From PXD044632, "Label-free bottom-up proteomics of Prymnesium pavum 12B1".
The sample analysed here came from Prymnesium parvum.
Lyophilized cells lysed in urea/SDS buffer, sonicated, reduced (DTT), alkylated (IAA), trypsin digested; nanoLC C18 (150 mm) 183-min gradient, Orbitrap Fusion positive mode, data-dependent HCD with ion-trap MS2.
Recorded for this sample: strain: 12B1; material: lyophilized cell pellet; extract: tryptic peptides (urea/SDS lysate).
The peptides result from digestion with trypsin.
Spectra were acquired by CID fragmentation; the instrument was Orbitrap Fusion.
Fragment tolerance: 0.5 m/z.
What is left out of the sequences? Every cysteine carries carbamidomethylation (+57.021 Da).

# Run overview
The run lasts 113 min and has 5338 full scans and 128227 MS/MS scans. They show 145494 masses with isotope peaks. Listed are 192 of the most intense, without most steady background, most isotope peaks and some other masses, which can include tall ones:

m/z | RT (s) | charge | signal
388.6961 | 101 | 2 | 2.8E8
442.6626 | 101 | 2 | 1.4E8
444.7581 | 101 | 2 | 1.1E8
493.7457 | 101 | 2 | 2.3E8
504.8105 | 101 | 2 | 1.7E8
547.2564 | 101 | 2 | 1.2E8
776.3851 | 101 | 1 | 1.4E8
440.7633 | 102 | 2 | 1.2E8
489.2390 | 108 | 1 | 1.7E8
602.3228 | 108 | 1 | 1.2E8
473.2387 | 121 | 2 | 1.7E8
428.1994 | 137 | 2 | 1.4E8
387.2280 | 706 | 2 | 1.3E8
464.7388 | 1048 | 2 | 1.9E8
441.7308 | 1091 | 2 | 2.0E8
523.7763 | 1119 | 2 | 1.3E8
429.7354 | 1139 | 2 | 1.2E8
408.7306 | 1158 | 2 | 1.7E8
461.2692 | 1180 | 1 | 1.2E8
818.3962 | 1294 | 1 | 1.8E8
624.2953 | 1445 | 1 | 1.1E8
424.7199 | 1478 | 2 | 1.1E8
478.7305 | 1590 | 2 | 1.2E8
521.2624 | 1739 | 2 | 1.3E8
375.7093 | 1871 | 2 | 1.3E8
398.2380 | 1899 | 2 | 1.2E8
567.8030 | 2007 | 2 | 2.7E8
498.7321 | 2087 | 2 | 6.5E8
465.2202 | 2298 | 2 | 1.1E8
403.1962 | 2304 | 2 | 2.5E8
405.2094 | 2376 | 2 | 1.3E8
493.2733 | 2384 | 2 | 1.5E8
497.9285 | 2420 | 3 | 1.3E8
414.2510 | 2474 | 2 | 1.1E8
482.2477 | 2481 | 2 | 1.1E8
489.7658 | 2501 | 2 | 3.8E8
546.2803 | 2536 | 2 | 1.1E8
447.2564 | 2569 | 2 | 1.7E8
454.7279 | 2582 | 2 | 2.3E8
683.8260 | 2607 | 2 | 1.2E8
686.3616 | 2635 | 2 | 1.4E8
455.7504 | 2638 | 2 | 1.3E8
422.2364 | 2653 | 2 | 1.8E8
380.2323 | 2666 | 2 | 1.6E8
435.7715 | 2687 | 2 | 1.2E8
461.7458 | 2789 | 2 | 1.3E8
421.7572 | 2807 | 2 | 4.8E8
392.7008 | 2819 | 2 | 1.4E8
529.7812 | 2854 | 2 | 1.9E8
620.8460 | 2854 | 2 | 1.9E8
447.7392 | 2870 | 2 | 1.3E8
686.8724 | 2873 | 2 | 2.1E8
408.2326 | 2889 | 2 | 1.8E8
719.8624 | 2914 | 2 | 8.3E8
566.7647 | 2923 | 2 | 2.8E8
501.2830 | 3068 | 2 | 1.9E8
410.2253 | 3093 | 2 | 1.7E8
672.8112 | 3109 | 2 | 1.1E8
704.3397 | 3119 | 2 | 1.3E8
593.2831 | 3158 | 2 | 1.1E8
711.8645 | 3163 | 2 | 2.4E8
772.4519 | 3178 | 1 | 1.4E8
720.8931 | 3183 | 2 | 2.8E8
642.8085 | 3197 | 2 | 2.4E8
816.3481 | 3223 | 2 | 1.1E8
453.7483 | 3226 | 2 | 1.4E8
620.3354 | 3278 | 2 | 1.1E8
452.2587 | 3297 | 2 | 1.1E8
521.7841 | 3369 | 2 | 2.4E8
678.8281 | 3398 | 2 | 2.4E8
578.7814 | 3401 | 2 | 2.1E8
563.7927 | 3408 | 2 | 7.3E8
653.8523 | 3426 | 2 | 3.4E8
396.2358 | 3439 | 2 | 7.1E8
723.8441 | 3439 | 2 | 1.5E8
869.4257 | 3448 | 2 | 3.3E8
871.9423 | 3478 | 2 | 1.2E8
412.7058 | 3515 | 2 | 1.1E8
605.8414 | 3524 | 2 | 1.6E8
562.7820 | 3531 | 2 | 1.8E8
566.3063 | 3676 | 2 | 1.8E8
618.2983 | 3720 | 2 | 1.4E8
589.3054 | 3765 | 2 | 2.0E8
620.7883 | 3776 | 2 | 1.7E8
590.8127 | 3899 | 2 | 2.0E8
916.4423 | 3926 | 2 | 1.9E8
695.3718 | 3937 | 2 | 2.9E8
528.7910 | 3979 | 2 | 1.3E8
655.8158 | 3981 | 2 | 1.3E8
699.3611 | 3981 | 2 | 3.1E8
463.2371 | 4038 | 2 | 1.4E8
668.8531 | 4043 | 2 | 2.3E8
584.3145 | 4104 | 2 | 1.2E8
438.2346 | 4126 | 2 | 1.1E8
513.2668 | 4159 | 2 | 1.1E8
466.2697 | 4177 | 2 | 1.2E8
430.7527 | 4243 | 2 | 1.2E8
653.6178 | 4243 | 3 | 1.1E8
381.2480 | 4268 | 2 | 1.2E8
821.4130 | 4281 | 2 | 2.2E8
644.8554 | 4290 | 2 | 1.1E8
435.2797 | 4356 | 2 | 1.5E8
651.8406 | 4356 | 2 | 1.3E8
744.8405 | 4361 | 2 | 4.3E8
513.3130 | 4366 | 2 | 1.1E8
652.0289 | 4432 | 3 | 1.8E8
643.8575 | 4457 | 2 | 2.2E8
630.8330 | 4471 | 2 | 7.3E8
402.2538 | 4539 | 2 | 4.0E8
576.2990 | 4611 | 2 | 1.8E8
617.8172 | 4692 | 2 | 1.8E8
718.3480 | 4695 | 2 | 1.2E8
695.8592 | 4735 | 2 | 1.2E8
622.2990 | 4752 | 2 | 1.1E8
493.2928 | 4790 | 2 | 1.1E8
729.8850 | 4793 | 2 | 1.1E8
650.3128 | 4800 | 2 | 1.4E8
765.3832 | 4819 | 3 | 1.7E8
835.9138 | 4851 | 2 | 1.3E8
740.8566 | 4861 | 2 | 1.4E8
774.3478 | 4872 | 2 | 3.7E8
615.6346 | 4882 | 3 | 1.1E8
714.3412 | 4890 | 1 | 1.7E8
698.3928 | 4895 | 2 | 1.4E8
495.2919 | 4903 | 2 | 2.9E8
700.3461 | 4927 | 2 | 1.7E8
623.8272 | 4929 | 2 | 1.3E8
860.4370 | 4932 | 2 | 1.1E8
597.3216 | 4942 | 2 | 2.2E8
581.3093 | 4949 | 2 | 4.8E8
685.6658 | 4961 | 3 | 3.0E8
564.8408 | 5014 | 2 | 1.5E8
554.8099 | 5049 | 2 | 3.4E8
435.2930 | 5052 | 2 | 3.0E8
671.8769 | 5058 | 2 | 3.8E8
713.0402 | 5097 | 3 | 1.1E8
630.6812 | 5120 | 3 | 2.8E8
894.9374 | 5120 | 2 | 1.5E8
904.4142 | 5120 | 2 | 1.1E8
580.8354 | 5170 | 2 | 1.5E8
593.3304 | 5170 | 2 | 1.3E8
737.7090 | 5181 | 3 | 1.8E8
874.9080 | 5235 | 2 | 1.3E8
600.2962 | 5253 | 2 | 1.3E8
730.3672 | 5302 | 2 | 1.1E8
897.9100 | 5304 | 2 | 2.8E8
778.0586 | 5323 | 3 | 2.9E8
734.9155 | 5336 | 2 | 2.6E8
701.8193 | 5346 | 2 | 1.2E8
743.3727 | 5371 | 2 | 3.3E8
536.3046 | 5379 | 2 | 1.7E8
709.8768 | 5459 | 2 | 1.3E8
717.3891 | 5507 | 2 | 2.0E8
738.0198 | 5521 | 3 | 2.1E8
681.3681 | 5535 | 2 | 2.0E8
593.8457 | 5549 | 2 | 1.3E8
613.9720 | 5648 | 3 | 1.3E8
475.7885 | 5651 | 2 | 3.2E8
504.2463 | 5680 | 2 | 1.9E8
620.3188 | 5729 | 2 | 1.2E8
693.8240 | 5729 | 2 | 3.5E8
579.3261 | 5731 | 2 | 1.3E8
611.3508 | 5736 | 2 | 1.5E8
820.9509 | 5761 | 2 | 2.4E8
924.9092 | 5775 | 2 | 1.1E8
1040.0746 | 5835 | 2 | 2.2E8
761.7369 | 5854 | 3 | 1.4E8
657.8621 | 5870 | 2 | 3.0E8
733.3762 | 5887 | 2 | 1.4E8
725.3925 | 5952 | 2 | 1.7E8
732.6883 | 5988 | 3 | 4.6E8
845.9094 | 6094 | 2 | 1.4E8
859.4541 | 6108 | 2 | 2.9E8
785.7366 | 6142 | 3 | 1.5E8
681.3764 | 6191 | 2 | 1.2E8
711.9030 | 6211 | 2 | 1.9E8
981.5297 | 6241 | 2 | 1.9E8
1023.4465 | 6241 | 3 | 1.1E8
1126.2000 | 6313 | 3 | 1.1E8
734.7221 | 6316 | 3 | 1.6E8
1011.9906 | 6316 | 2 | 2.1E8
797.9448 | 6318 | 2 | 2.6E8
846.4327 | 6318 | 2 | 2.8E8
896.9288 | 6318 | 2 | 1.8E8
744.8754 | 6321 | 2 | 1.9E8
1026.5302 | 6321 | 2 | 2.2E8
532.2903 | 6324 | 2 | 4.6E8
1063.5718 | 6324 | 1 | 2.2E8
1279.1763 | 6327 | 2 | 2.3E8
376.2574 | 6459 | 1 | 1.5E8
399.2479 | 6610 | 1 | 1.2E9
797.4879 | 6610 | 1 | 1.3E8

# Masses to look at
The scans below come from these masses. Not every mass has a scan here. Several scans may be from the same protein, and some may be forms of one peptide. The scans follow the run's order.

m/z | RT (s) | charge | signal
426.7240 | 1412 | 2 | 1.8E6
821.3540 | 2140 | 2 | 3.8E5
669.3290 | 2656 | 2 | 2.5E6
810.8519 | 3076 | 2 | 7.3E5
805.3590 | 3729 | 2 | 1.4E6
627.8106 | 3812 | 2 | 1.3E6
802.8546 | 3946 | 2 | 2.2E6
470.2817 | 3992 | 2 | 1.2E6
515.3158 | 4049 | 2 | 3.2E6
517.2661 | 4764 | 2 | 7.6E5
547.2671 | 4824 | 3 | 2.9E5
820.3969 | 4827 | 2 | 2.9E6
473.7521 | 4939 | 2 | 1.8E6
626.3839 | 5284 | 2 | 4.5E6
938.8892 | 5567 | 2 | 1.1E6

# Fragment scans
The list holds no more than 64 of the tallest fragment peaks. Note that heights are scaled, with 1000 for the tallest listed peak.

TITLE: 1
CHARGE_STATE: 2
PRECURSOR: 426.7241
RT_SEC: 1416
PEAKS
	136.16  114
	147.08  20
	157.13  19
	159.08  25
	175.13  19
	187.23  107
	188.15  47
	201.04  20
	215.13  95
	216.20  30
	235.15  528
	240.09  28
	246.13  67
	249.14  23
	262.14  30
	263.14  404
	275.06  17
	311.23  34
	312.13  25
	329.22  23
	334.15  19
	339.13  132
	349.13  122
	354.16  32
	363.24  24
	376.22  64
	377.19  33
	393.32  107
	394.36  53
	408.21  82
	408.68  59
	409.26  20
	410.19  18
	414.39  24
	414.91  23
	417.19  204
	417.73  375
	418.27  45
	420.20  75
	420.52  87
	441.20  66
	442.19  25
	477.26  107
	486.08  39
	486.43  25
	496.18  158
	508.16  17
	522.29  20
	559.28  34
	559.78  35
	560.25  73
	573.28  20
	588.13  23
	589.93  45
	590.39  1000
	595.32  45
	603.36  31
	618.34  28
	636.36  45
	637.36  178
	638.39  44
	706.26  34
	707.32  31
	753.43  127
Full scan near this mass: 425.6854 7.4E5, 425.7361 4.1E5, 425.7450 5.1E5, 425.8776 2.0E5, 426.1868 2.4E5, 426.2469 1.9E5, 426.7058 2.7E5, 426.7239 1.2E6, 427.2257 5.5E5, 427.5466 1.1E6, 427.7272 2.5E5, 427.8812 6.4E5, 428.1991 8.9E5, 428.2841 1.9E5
Best hit: VYLNTDK 0.99
Protein: MIR domain-containing protein (AB1Y20_000761, A0AB34K5R9)
Annotated peaks: 136.16 immonium Y | 147.08 y1 | 235.15 a2 | 262.14 y2 | 263.14 b2 | 363.24 y3 | 376.22 b3 | 417.73 precursor-18^2+ | 477.26 y4 | 590.39 y5 | 753.43 y6

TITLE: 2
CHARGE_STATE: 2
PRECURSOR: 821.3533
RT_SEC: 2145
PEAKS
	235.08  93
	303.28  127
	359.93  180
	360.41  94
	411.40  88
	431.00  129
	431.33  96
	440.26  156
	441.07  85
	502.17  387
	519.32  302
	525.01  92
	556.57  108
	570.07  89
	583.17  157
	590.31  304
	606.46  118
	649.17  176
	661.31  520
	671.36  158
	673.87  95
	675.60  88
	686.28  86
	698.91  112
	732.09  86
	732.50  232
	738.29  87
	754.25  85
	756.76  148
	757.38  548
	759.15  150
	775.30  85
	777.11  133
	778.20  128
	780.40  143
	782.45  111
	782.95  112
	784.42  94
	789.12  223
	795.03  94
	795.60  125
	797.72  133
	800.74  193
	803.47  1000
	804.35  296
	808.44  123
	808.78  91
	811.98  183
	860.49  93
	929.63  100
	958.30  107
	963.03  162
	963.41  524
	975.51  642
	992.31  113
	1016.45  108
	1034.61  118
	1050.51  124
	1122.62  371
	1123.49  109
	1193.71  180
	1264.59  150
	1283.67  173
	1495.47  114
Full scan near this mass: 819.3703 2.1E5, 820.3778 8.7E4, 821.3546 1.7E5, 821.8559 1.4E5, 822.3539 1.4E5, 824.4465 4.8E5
Best hit: ETM(ox)AAM(ox)DQAAASDAVK 0.99
Protein: 3-hydroxyisobutyryl-CoA hydrolase (AB1Y20_010659, A0AB34ITF9)
Annotated peaks: 431.00 y9^2+ or b4-18 | 502.17 b5-18 | 519.32 y5 | 590.31 y6 | 649.17 b6-18 | 661.31 y7 | 732.50 y8 | 754.25 a7 | 782.45 b7 | 860.49 y9 | 963.41 b9-18 | 975.51 y10 | 1122.62 y11 | 1193.71 y12 | 1264.59 y13 | 1495.47 b15

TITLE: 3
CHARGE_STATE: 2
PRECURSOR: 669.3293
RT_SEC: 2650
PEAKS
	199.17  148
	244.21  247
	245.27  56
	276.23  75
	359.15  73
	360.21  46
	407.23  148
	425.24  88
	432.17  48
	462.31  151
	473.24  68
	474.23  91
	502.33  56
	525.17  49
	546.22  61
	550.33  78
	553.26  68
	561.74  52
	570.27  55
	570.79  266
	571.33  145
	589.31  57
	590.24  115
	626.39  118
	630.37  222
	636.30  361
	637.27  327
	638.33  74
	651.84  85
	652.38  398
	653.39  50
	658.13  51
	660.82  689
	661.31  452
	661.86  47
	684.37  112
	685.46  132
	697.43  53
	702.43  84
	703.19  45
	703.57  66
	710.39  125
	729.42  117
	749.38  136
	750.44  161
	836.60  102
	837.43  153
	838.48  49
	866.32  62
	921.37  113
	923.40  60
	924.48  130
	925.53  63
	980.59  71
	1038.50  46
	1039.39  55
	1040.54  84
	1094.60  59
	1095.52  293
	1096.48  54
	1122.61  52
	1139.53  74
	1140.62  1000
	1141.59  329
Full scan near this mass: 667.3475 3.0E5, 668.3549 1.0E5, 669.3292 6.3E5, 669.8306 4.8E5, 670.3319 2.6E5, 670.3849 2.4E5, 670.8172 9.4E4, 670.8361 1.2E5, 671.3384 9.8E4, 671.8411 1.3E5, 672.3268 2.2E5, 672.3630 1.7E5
Best hit: VVTDSSIYNDPK 0.99
Protein: MIR domain-containing protein (AB1Y20_000761, A0AB34K5R9)
Annotated peaks: 199.17 b2 | 244.21 y2 | 359.15 y3 | 462.31 y8^2+ | 473.24 y4 | 474.23 a5 | 502.33 b5 | 570.27 y10^2+ | 571.33 b6-18 | 589.31 b6 | 636.30 y5 | 660.82 precursor-18^2+ | 661.31 precursor-17^2+ | 684.37 b7-18 | 702.43 b7 | 749.38 y6 | 836.60 y7 | 837.43 a8 | 923.40 y8 | 1038.50 y9 | 1094.60 b10 | 1122.61 y10-17 | 1139.53 y10

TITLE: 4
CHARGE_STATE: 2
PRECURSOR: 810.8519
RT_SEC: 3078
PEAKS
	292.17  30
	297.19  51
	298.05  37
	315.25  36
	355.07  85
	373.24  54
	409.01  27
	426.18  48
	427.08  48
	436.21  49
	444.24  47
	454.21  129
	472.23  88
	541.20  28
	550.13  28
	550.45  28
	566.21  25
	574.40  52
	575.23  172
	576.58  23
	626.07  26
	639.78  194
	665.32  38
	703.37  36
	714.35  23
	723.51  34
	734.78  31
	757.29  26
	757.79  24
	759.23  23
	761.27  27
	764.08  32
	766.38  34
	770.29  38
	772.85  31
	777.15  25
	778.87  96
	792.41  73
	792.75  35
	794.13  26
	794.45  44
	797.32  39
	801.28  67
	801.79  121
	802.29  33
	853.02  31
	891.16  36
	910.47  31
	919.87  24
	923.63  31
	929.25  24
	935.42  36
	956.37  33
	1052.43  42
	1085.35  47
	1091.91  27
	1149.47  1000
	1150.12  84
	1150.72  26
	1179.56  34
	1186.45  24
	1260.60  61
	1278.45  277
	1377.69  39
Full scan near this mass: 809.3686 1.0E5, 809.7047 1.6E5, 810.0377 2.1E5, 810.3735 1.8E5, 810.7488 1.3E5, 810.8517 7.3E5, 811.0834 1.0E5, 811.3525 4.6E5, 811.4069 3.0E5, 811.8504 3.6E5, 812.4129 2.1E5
Best hit: VGSVEPEEEDDM(ox)LR 0.99
Protein: MIR domain-containing protein (AB1Y20_000761, A0AB34K5R9)
Annotated peaks: 315.25 a4 | 444.24 a5 | 454.21 b5-18 | 472.23 b5 | 541.20 a6 | 550.13 y4 | 575.23 y9^2+ | 639.78 y10^2+ | 665.32 y5 | 794.45 y6 | 801.79 precursor-18^2+ | 956.37 b9 | 1052.43 y8 | 1149.47 y9 | 1186.45 b11 | 1260.60 y10-18 | 1278.45 y10 | 1377.69 y11

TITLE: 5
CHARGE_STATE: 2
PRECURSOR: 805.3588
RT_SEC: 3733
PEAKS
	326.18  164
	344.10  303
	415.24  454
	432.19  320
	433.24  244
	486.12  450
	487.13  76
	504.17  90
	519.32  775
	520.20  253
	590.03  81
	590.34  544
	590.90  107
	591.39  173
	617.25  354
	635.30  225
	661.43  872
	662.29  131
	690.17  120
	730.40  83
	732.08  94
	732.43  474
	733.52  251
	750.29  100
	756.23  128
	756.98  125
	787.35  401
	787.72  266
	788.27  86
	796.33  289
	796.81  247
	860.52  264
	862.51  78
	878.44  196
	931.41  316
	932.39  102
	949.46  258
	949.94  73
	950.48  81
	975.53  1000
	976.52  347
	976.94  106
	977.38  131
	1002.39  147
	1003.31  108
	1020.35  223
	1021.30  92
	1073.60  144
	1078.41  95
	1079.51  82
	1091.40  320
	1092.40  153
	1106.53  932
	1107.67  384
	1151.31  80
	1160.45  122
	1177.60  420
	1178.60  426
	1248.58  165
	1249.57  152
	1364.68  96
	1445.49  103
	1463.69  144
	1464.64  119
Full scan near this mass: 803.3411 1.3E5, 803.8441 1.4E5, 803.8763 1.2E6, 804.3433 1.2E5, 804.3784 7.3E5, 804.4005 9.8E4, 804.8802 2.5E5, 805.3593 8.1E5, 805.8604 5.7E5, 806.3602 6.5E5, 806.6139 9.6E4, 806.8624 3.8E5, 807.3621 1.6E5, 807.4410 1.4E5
Against scan 2, this peptide measures about 31.99 Da lighter. Recurring here: that scan's y5, y6, y7, y8, y9 and y10. Shifted by that mass: that scan's b7 to 750.29, b15 to 1463.69.
Best hit: ETMAAMDQAAASDAVK 0.99
Protein: 3-hydroxyisobutyryl-CoA hydrolase (AB1Y20_010659, A0AB34ITF9)
Annotated peaks: 344.10 b3-18 | 415.24 b4-18 | 432.19 y4 | 433.24 b4 | 504.17 b5 | 519.32 y5 | 520.20 y5 isotope | 590.34 y6 | 617.25 b6-18 | 635.30 b6 | 661.43 y7 | 662.29 y7 isotope | 732.43 y8 | 733.52 y8 isotope | 750.29 b7 | 796.33 precursor-18^2+ | 860.52 y9 | 878.44 b8 | 931.41 b9-18 | 949.46 b9 | 975.53 y10 | 976.52 y10 isotope | 1002.39 b10-18 | 1003.31 b10-18 isotope | 1020.35 b10 | 1021.30 b10 isotope | 1091.40 b11 | 1092.40 b11 isotope | 1106.53 y11 | 1107.67 y11 isotope | 1160.45 b12-18 | 1177.60 y12 | 1178.60 b12 | 1248.58 y13 | 1249.57 y13 isotope | 1364.68 b14 | 1463.69 b15 | 1464.64 b15 isotope

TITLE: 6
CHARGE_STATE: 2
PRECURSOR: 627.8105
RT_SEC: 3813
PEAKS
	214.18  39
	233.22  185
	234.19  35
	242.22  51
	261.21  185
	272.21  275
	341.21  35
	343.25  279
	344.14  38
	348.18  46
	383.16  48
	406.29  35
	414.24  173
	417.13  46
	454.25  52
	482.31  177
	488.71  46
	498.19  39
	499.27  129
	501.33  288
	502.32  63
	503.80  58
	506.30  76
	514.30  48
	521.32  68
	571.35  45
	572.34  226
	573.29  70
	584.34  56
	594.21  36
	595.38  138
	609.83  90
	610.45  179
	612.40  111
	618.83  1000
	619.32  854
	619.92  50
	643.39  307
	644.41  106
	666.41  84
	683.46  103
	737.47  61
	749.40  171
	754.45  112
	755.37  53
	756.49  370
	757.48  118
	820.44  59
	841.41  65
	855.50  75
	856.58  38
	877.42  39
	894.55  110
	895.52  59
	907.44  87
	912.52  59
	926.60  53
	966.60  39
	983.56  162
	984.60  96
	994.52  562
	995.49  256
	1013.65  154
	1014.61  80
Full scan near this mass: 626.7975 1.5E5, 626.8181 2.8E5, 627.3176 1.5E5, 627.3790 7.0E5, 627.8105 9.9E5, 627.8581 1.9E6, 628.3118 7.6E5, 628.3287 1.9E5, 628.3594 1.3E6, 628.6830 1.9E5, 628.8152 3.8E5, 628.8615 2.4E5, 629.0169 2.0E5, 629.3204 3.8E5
Best hit: LFSSADLDTASK 0.99
Protein: MIR domain-containing protein (AB1Y20_000761, A0AB34K5R9)
Annotated peaks: 233.22 a2 | 261.21 b2 | 348.18 b3 | 406.29 y4 | 417.13 b4-18 | 454.25 y9^2+ | 506.30 b5 | 521.32 y5 | 571.35 y11^2+ | 618.83 precursor-18^2+ | 749.40 y7 | 820.44 y8 | 907.44 y9 | 994.52 y10 | 995.49 y10 isotope

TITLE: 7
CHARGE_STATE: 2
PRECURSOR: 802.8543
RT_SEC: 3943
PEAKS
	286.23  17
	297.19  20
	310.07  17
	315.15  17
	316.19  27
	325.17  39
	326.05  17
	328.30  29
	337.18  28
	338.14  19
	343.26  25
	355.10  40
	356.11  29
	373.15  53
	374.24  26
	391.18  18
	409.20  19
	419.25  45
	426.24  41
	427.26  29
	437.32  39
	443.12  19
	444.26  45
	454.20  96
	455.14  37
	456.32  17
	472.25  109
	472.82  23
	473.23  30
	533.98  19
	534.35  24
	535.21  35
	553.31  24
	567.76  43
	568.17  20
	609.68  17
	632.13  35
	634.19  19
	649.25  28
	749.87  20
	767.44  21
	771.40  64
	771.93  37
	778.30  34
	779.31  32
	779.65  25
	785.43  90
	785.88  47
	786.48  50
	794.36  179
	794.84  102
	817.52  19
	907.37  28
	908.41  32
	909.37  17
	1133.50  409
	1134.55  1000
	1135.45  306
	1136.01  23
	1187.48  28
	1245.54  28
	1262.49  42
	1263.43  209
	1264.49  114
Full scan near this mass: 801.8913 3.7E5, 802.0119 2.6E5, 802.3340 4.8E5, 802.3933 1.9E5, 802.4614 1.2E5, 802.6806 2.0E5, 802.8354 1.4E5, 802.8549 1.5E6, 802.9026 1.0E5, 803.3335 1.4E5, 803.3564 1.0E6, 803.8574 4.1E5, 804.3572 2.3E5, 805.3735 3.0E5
Relative to scan 4, the neutral mass is about 16.00 Da lighter. The peaks in common include scan 4's b5. Shifted by that mass: scan 4's y4 to 534.35, y5 to 649.25, y6 to 778.30, y9 to 1133.50, y10 to 1262.49.
Best hit: VGSVEPEEEDDMLR 0.99
Protein: MIR domain-containing protein (AB1Y20_000761, A0AB34K5R9)
Annotated peaks: 325.17 b4-18 | 343.26 b4 | 419.25 y3 | 444.26 a5 | 454.20 b5-18 or y7^2+ | 472.25 b5 | 534.35 y4 | 649.25 y5 | 778.30 y6 | 794.84 precursor-17^2+ | 907.37 y7 | 1133.50 y9 | 1245.54 y10-17 | 1262.49 y10

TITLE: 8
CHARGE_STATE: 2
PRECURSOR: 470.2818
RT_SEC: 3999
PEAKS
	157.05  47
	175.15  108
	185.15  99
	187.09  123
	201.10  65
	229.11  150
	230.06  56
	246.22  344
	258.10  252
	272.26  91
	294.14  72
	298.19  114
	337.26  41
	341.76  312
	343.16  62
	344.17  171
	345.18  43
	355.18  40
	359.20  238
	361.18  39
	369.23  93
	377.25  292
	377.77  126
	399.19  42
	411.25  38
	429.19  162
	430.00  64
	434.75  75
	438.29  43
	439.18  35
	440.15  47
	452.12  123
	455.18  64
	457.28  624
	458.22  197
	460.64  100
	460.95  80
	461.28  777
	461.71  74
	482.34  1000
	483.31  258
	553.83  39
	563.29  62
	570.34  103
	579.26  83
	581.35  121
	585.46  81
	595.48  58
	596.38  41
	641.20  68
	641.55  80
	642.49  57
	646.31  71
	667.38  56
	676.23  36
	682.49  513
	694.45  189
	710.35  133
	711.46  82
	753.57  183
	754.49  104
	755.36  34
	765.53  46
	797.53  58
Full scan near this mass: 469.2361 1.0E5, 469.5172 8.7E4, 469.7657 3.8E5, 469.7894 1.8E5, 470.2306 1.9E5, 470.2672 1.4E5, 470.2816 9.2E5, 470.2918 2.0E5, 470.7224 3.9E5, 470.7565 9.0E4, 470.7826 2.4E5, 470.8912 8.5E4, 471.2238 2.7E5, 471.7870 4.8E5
Best hit: AAEPLVLAR 0.99
Protein: 3-hydroxyisobutyryl-CoA hydrolase (AB1Y20_010659, A0AB34ITF9)
Annotated peaks: 157.05 y1-18 | 175.15 y1 | 229.11 y2-17 | 246.22 y2 | 272.26 b3 | 359.20 y3 | 369.23 b4 | 434.75 y8^2+ | 461.28 precursor-18^2+ | 482.34 b5 | 483.31 b5 isotope | 563.29 b6-18 | 581.35 b6 | 694.45 b7 | 765.53 b8 | 797.53 y7

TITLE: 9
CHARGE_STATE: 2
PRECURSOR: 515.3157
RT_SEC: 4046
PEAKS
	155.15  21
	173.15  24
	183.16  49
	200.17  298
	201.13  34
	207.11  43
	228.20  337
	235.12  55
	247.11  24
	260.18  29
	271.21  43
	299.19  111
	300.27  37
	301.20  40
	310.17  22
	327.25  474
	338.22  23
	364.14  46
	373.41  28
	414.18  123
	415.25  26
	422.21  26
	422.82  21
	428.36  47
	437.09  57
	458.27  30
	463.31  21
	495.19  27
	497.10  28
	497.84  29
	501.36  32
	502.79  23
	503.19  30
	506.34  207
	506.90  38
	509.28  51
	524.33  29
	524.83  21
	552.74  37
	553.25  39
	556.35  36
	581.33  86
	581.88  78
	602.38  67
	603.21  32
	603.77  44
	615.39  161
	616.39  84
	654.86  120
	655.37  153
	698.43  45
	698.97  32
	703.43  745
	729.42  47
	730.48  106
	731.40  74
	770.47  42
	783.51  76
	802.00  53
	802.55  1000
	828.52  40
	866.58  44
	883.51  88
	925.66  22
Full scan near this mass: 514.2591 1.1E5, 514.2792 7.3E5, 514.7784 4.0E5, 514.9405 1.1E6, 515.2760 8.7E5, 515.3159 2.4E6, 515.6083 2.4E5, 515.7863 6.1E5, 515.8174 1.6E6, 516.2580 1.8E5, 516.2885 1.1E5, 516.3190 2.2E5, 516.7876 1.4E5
Best hit: NLVTTQLIK 0.99
Protein: MIR domain-containing protein (AB1Y20_000761, A0AB34K5R9)
Annotated peaks: 200.17 a2 | 228.20 b2 | 260.18 y2 | 299.19 a3 | 310.17 b3-17 | 327.25 b3 | 373.41 y3 | 428.36 b4 | 506.34 precursor-18^2+ | 602.38 y5 | 603.21 y5 isotope | 703.43 y6 | 770.47 b7 | 802.55 y7 | 866.58 b8-17 | 883.51 b8

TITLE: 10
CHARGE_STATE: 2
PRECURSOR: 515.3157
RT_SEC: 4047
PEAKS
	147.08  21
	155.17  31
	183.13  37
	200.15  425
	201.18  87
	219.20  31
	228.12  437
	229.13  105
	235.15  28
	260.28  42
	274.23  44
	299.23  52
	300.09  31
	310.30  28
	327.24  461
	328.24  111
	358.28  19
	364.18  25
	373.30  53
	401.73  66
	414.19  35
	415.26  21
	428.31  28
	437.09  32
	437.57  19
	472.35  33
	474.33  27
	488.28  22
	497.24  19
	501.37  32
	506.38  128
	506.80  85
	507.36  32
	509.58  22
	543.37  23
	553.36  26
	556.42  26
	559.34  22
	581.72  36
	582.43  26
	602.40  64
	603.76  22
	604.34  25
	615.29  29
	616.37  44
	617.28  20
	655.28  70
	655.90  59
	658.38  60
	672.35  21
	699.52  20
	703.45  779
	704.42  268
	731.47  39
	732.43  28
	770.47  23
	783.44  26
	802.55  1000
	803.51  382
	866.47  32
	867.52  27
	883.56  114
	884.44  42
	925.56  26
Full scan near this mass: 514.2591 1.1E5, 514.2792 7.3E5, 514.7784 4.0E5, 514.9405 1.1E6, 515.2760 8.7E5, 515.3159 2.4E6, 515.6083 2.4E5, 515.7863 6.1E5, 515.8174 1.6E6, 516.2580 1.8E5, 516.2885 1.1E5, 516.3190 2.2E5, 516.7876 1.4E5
Same precursor as scan 9 and at about the same time. The peaks in common include that scan's b4, b7, b8, y2, y3, y5, y6 and y7.
Best hit: NLVTTQLIK 0.99
Protein: MIR domain-containing protein (AB1Y20_000761, A0AB34K5R9)
Annotated peaks: 147.08 y1 | 200.15 a2 | 228.12 b2 | 260.28 y2 | 299.23 a3 | 310.30 b3-17 | 327.24 b3 | 373.30 y3 | 401.73 y7^2+ | 428.31 b4 | 506.38 precursor-18^2+ | 602.40 y5 | 703.45 y6 | 704.42 y6 isotope | 770.47 b7 | 802.55 y7 | 803.51 y7 isotope | 866.47 b8-17 | 883.56 b8 | 884.44 b8 isotope

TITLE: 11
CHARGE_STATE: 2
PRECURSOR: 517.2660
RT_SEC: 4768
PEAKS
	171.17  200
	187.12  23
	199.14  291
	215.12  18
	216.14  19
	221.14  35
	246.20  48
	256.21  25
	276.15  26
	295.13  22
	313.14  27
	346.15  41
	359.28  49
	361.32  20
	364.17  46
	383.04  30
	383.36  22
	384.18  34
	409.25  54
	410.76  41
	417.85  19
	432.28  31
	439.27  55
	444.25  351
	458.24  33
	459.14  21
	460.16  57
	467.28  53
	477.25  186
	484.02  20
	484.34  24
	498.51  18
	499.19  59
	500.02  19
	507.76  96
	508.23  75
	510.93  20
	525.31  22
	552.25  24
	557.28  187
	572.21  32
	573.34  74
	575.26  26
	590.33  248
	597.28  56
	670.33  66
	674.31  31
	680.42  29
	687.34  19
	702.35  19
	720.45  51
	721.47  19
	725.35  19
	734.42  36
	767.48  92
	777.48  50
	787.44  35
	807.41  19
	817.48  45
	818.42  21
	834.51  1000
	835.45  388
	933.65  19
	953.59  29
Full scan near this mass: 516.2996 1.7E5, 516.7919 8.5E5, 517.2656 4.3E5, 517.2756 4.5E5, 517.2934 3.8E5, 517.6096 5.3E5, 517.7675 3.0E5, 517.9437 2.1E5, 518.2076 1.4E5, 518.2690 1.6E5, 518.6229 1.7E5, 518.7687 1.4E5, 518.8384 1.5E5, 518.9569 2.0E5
Best hit: DTFLLPDGR 0.99
Protein: MIR domain-containing protein (AB1Y20_000761, A0AB34K5R9)
Annotated peaks: 199.14 b2-18 | 346.15 b3-18 | 364.17 b3 | 409.25 y7^2+ | 444.25 y4 | 477.25 b4 | 508.23 precursor-18^2+ | 557.28 y5 | 590.33 b5 | 687.34 b6 | 817.48 y7 | 818.42 y7 isotope

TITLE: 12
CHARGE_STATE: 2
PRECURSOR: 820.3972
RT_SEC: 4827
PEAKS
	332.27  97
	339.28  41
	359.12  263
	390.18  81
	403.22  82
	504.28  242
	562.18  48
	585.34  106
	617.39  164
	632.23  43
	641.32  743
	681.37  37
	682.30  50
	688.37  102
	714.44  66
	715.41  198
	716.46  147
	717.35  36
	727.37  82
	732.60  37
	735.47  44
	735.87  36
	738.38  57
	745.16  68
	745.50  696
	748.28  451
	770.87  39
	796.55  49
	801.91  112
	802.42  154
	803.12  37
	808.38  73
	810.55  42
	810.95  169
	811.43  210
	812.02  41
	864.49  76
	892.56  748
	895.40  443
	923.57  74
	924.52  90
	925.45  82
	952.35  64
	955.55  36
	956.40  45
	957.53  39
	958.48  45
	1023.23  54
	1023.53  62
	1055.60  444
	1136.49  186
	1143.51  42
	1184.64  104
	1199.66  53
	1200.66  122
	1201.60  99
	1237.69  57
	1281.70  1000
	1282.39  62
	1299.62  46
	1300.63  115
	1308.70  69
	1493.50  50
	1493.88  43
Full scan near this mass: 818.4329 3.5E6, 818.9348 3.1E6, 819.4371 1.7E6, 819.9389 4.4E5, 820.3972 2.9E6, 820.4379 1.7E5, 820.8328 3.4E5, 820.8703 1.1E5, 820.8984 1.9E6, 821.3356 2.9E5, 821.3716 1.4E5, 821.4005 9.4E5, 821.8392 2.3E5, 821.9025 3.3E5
Best hit: VSGDPEYFGALTAGQK 0.99
Protein: MIR domain-containing protein (AB1Y20_000761, A0AB34K5R9)
Annotated peaks: 332.27 y3 | 359.12 b4 | 403.22 y4 | 504.28 y5 | 585.34 b6 | 617.39 y6 | 641.32 y12^2+ | 688.37 y7 | 727.37 y14^2+ or y8-18 | 745.50 y8 | 748.28 b7 | 770.87 y15^2+ | 811.43 precursor-18^2+ | 892.56 y9 | 895.40 b8 | 952.35 b9 | 1023.53 b10 | 1055.60 y10 | 1136.49 b11 | 1184.64 y11 | 1237.69 b12 | 1281.70 y12 | 1308.70 b13

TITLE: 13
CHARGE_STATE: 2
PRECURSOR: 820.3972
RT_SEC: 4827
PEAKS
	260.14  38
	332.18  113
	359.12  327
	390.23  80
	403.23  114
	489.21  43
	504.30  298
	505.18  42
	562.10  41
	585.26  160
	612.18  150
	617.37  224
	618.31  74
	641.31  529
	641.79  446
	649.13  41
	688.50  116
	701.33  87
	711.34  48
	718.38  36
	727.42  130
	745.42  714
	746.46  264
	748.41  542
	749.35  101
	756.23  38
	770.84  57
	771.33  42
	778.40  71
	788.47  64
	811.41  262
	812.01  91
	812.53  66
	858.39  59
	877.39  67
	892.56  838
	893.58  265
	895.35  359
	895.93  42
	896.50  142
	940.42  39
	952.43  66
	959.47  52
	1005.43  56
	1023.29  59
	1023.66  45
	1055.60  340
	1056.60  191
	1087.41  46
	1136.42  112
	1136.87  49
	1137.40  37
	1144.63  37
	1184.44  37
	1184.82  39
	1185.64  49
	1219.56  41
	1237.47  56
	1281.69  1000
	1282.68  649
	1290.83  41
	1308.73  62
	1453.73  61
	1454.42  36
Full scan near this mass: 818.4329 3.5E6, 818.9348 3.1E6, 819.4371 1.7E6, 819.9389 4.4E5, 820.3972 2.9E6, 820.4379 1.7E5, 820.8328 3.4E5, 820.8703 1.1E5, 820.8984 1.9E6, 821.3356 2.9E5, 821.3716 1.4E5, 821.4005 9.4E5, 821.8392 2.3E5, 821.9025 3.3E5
The same precursor as scan 12 and at about the same time. The peaks in common include that scan's y6, y7, y8, y9, y10, y12, y12^2+ and y15^2+.
Best hit: VSGDPEYFGALTAGQK 0.99
Protein: MIR domain-containing protein (AB1Y20_000761, A0AB34K5R9)
Annotated peaks: 332.18 y3 | 359.12 b4 | 403.23 y4 | 504.30 y5 | 505.18 y5 isotope | 585.26 b6 | 617.37 y6 | 618.31 y6 isotope | 641.31 y12^2+ | 688.50 y7 | 718.38 y14-18^2+ | 727.42 y8-18 or y14^2+ | 745.42 y8 | 746.46 y8 isotope | 748.41 b7 | 749.35 b7 isotope | 770.84 y15^2+ | 811.41 precursor-18^2+ | 877.39 b8-18 | 892.56 y9 | 893.58 y9 isotope | 895.35 b8 | 952.43 b9 | 1005.43 b10-18 | 1055.60 y10 | 1056.60 y10 isotope | 1136.42 b11 | 1219.56 b12-18 | 1237.47 b12 | 1281.69 y12 | 1282.68 y12 isotope | 1308.73 b13 | 1453.73 y14

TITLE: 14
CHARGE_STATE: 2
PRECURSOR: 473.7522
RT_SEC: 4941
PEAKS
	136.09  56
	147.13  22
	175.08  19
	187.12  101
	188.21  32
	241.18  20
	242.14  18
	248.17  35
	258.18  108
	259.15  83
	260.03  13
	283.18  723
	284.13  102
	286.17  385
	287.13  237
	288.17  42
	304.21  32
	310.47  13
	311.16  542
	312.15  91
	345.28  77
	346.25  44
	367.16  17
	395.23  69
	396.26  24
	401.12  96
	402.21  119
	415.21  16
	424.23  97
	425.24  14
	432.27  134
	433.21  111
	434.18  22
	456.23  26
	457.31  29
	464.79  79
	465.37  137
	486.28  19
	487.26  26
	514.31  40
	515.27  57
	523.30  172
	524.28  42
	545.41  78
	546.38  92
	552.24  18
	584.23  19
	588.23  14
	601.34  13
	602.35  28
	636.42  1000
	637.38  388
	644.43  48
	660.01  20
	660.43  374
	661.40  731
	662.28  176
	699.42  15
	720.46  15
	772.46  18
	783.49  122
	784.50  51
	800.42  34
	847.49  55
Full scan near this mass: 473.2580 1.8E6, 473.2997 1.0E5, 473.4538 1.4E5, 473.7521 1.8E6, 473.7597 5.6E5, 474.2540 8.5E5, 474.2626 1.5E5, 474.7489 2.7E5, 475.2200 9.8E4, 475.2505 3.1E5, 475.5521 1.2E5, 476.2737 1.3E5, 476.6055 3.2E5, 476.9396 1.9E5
Best hit: YFLQFTK 0.99
Protein: MIR domain-containing protein (AB1Y20_000761, A0AB34K5R9)
Annotated peaks: 147.13 y1 | 248.17 y2 | 283.18 a2 | 311.16 b2 | 395.23 y3 | 424.23 b3 | 425.24 b3 isotope | 464.79 precursor-18^2+ | 523.30 y4 | 636.42 y5 | 637.38 y5 isotope | 783.49 y6 | 784.50 y6 isotope | 800.42 b6

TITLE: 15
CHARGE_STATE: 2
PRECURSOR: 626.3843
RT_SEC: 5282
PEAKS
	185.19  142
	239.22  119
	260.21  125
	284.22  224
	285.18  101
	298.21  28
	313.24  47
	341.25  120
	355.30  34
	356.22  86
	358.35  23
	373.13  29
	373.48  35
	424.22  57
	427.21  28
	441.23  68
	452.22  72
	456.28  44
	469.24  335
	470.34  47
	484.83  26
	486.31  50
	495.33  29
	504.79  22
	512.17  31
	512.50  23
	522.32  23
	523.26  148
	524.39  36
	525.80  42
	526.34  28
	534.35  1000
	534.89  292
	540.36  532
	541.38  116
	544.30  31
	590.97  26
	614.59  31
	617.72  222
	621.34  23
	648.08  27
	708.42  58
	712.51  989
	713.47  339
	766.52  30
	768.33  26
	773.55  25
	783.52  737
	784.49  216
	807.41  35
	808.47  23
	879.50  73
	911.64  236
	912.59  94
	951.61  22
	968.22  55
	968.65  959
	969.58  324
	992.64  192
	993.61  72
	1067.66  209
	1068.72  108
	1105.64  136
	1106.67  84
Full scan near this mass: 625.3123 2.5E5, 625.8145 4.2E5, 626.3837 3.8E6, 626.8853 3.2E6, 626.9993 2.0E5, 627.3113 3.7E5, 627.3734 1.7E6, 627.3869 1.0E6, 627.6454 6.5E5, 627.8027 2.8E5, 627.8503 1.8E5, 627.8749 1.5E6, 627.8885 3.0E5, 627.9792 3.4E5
Best hit: ALVGQAPELLLK 0.99
Protein: MIR domain-containing protein (AB1Y20_000761, A0AB34K5R9)
Annotated peaks: 185.19 b2 | 260.21 y2 | 284.22 b3 | 313.24 a4 | 341.25 b4 | 355.30 y3-18 | 356.22 y3-17 | 441.23 a5 | 452.22 b5-17 | 456.28 y8^2+ | 469.24 b5 | 470.34 b5 isotope | 484.83 y9^2+ | 486.31 y4 | 522.32 b6-18 | 523.26 b6-17 | 524.39 b6-17 isotope | 534.35 y10^2+ | 540.36 b6 | 541.38 b6 isotope | 590.97 y11^2+ | 617.72 precursor-18^2+ | 712.51 y6 | 713.47 y6 isotope | 783.52 y7 | 784.49 y7 isotope | 879.50 b9 | 911.64 y8 | 912.59 y8 isotope | 951.61 y9-17 | 968.65 y9 | 969.58 y9 isotope | 992.64 b10 | 993.61 b10 isotope | 1067.66 y10 | 1068.72 y10 isotope | 1105.64 b11 | 1106.67 b11 isotope

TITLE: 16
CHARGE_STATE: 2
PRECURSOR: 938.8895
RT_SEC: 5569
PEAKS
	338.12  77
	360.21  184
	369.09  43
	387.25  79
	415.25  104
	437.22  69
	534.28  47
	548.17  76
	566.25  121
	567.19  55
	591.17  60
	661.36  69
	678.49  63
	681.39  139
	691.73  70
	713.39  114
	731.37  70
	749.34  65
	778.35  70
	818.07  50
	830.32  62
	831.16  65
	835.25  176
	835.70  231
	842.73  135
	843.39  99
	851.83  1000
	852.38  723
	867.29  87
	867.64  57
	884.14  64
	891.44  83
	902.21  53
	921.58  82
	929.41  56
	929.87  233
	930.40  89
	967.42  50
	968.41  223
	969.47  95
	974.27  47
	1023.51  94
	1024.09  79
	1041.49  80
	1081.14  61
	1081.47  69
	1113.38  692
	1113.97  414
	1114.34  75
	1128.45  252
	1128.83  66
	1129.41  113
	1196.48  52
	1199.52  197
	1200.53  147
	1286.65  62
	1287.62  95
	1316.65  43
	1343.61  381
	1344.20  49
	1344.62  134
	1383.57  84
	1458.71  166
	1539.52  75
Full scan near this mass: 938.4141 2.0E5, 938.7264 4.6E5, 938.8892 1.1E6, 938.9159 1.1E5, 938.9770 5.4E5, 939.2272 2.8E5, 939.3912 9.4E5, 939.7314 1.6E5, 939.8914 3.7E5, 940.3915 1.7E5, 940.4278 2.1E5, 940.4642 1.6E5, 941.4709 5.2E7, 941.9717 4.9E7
Best hit: SSPFDGSACTWDEVYR 0.99
Protein: MIR domain-containing protein (AB1Y20_000761, A0AB34K5R9)
Annotated peaks: 338.12 y2 | 437.22 y3 | 534.28 b5 | 566.25 y4 | 567.19 y4 isotope | 591.17 b6 | 681.39 y5 | 731.37 b8-18 | 749.34 b8 | 851.83 y14^2+ | 867.29 y6 | 891.44 b9-18 | 929.87 precursor-18^2+ | 968.41 y7 | 969.47 y7 isotope | 1128.45 y8 | 1196.48 b11 | 1199.52 y9 | 1200.53 y9 isotope | 1286.65 y10 | 1343.61 y11 | 1458.71 y12 | 1539.52 b14

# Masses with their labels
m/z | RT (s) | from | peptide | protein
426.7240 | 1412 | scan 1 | VYLNTDK | MIR domain-containing protein (A0AB34K5R9)
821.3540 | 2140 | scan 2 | ETM(ox)AAM(ox)DQAAASDAVK | 3-hydroxyisobutyryl-CoA hydrolase (A0AB34ITF9)
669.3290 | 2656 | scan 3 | VVTDSSIYNDPK | MIR domain-containing protein (A0AB34K5R9)
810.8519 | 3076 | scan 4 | VGSVEPEEEDDM(ox)LR | MIR domain-containing protein (A0AB34K5R9)
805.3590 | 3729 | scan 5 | ETMAAMDQAAASDAVK | 3-hydroxyisobutyryl-CoA hydrolase (A0AB34ITF9)
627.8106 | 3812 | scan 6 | LFSSADLDTASK | MIR domain-containing protein (A0AB34K5R9)
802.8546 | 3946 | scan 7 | VGSVEPEEEDDMLR | MIR domain-containing protein (A0AB34K5R9)
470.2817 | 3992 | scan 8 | AAEPLVLAR | 3-hydroxyisobutyryl-CoA hydrolase (A0AB34ITF9)
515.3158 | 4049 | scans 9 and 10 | NLVTTQLIK | MIR domain-containing protein (A0AB34K5R9)
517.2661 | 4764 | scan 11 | DTFLLPDGR | MIR domain-containing protein (A0AB34K5R9)
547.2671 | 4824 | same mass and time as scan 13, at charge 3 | VSGDPEYFGALTAGQK | MIR domain-containing protein (A0AB34K5R9)
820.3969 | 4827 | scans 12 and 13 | VSGDPEYFGALTAGQK | MIR domain-containing protein (A0AB34K5R9)
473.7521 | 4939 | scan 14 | YFLQFTK | MIR domain-containing protein (A0AB34K5R9)
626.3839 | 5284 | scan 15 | ALVGQAPELLLK | MIR domain-containing protein (A0AB34K5R9)
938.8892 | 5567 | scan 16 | SSPFDGSACTWDEVYR | MIR domain-containing protein (A0AB34K5R9)

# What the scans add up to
- Scans 1, 3, 4, 6, 7, 9, 10, 11, 12, 13, 14, 15 and 16: 10 peptides of MIR domain-containing protein (AB1Y20_000761, A0AB34K5R9). These scans cover residues 98-106, 166-172, 189-204, 341-354, 394-400, 469-480, 594-605, 615-630, 672-680 and 691-702 of its 2629 residues.
- Scans 2, 5 and 8: 2 peptides of 3-hydroxyisobutyryl-CoA hydrolase (AB1Y20_010659, A0AB34ITF9). These scans cover residues 23-31 and 59-74 of its 306 residues.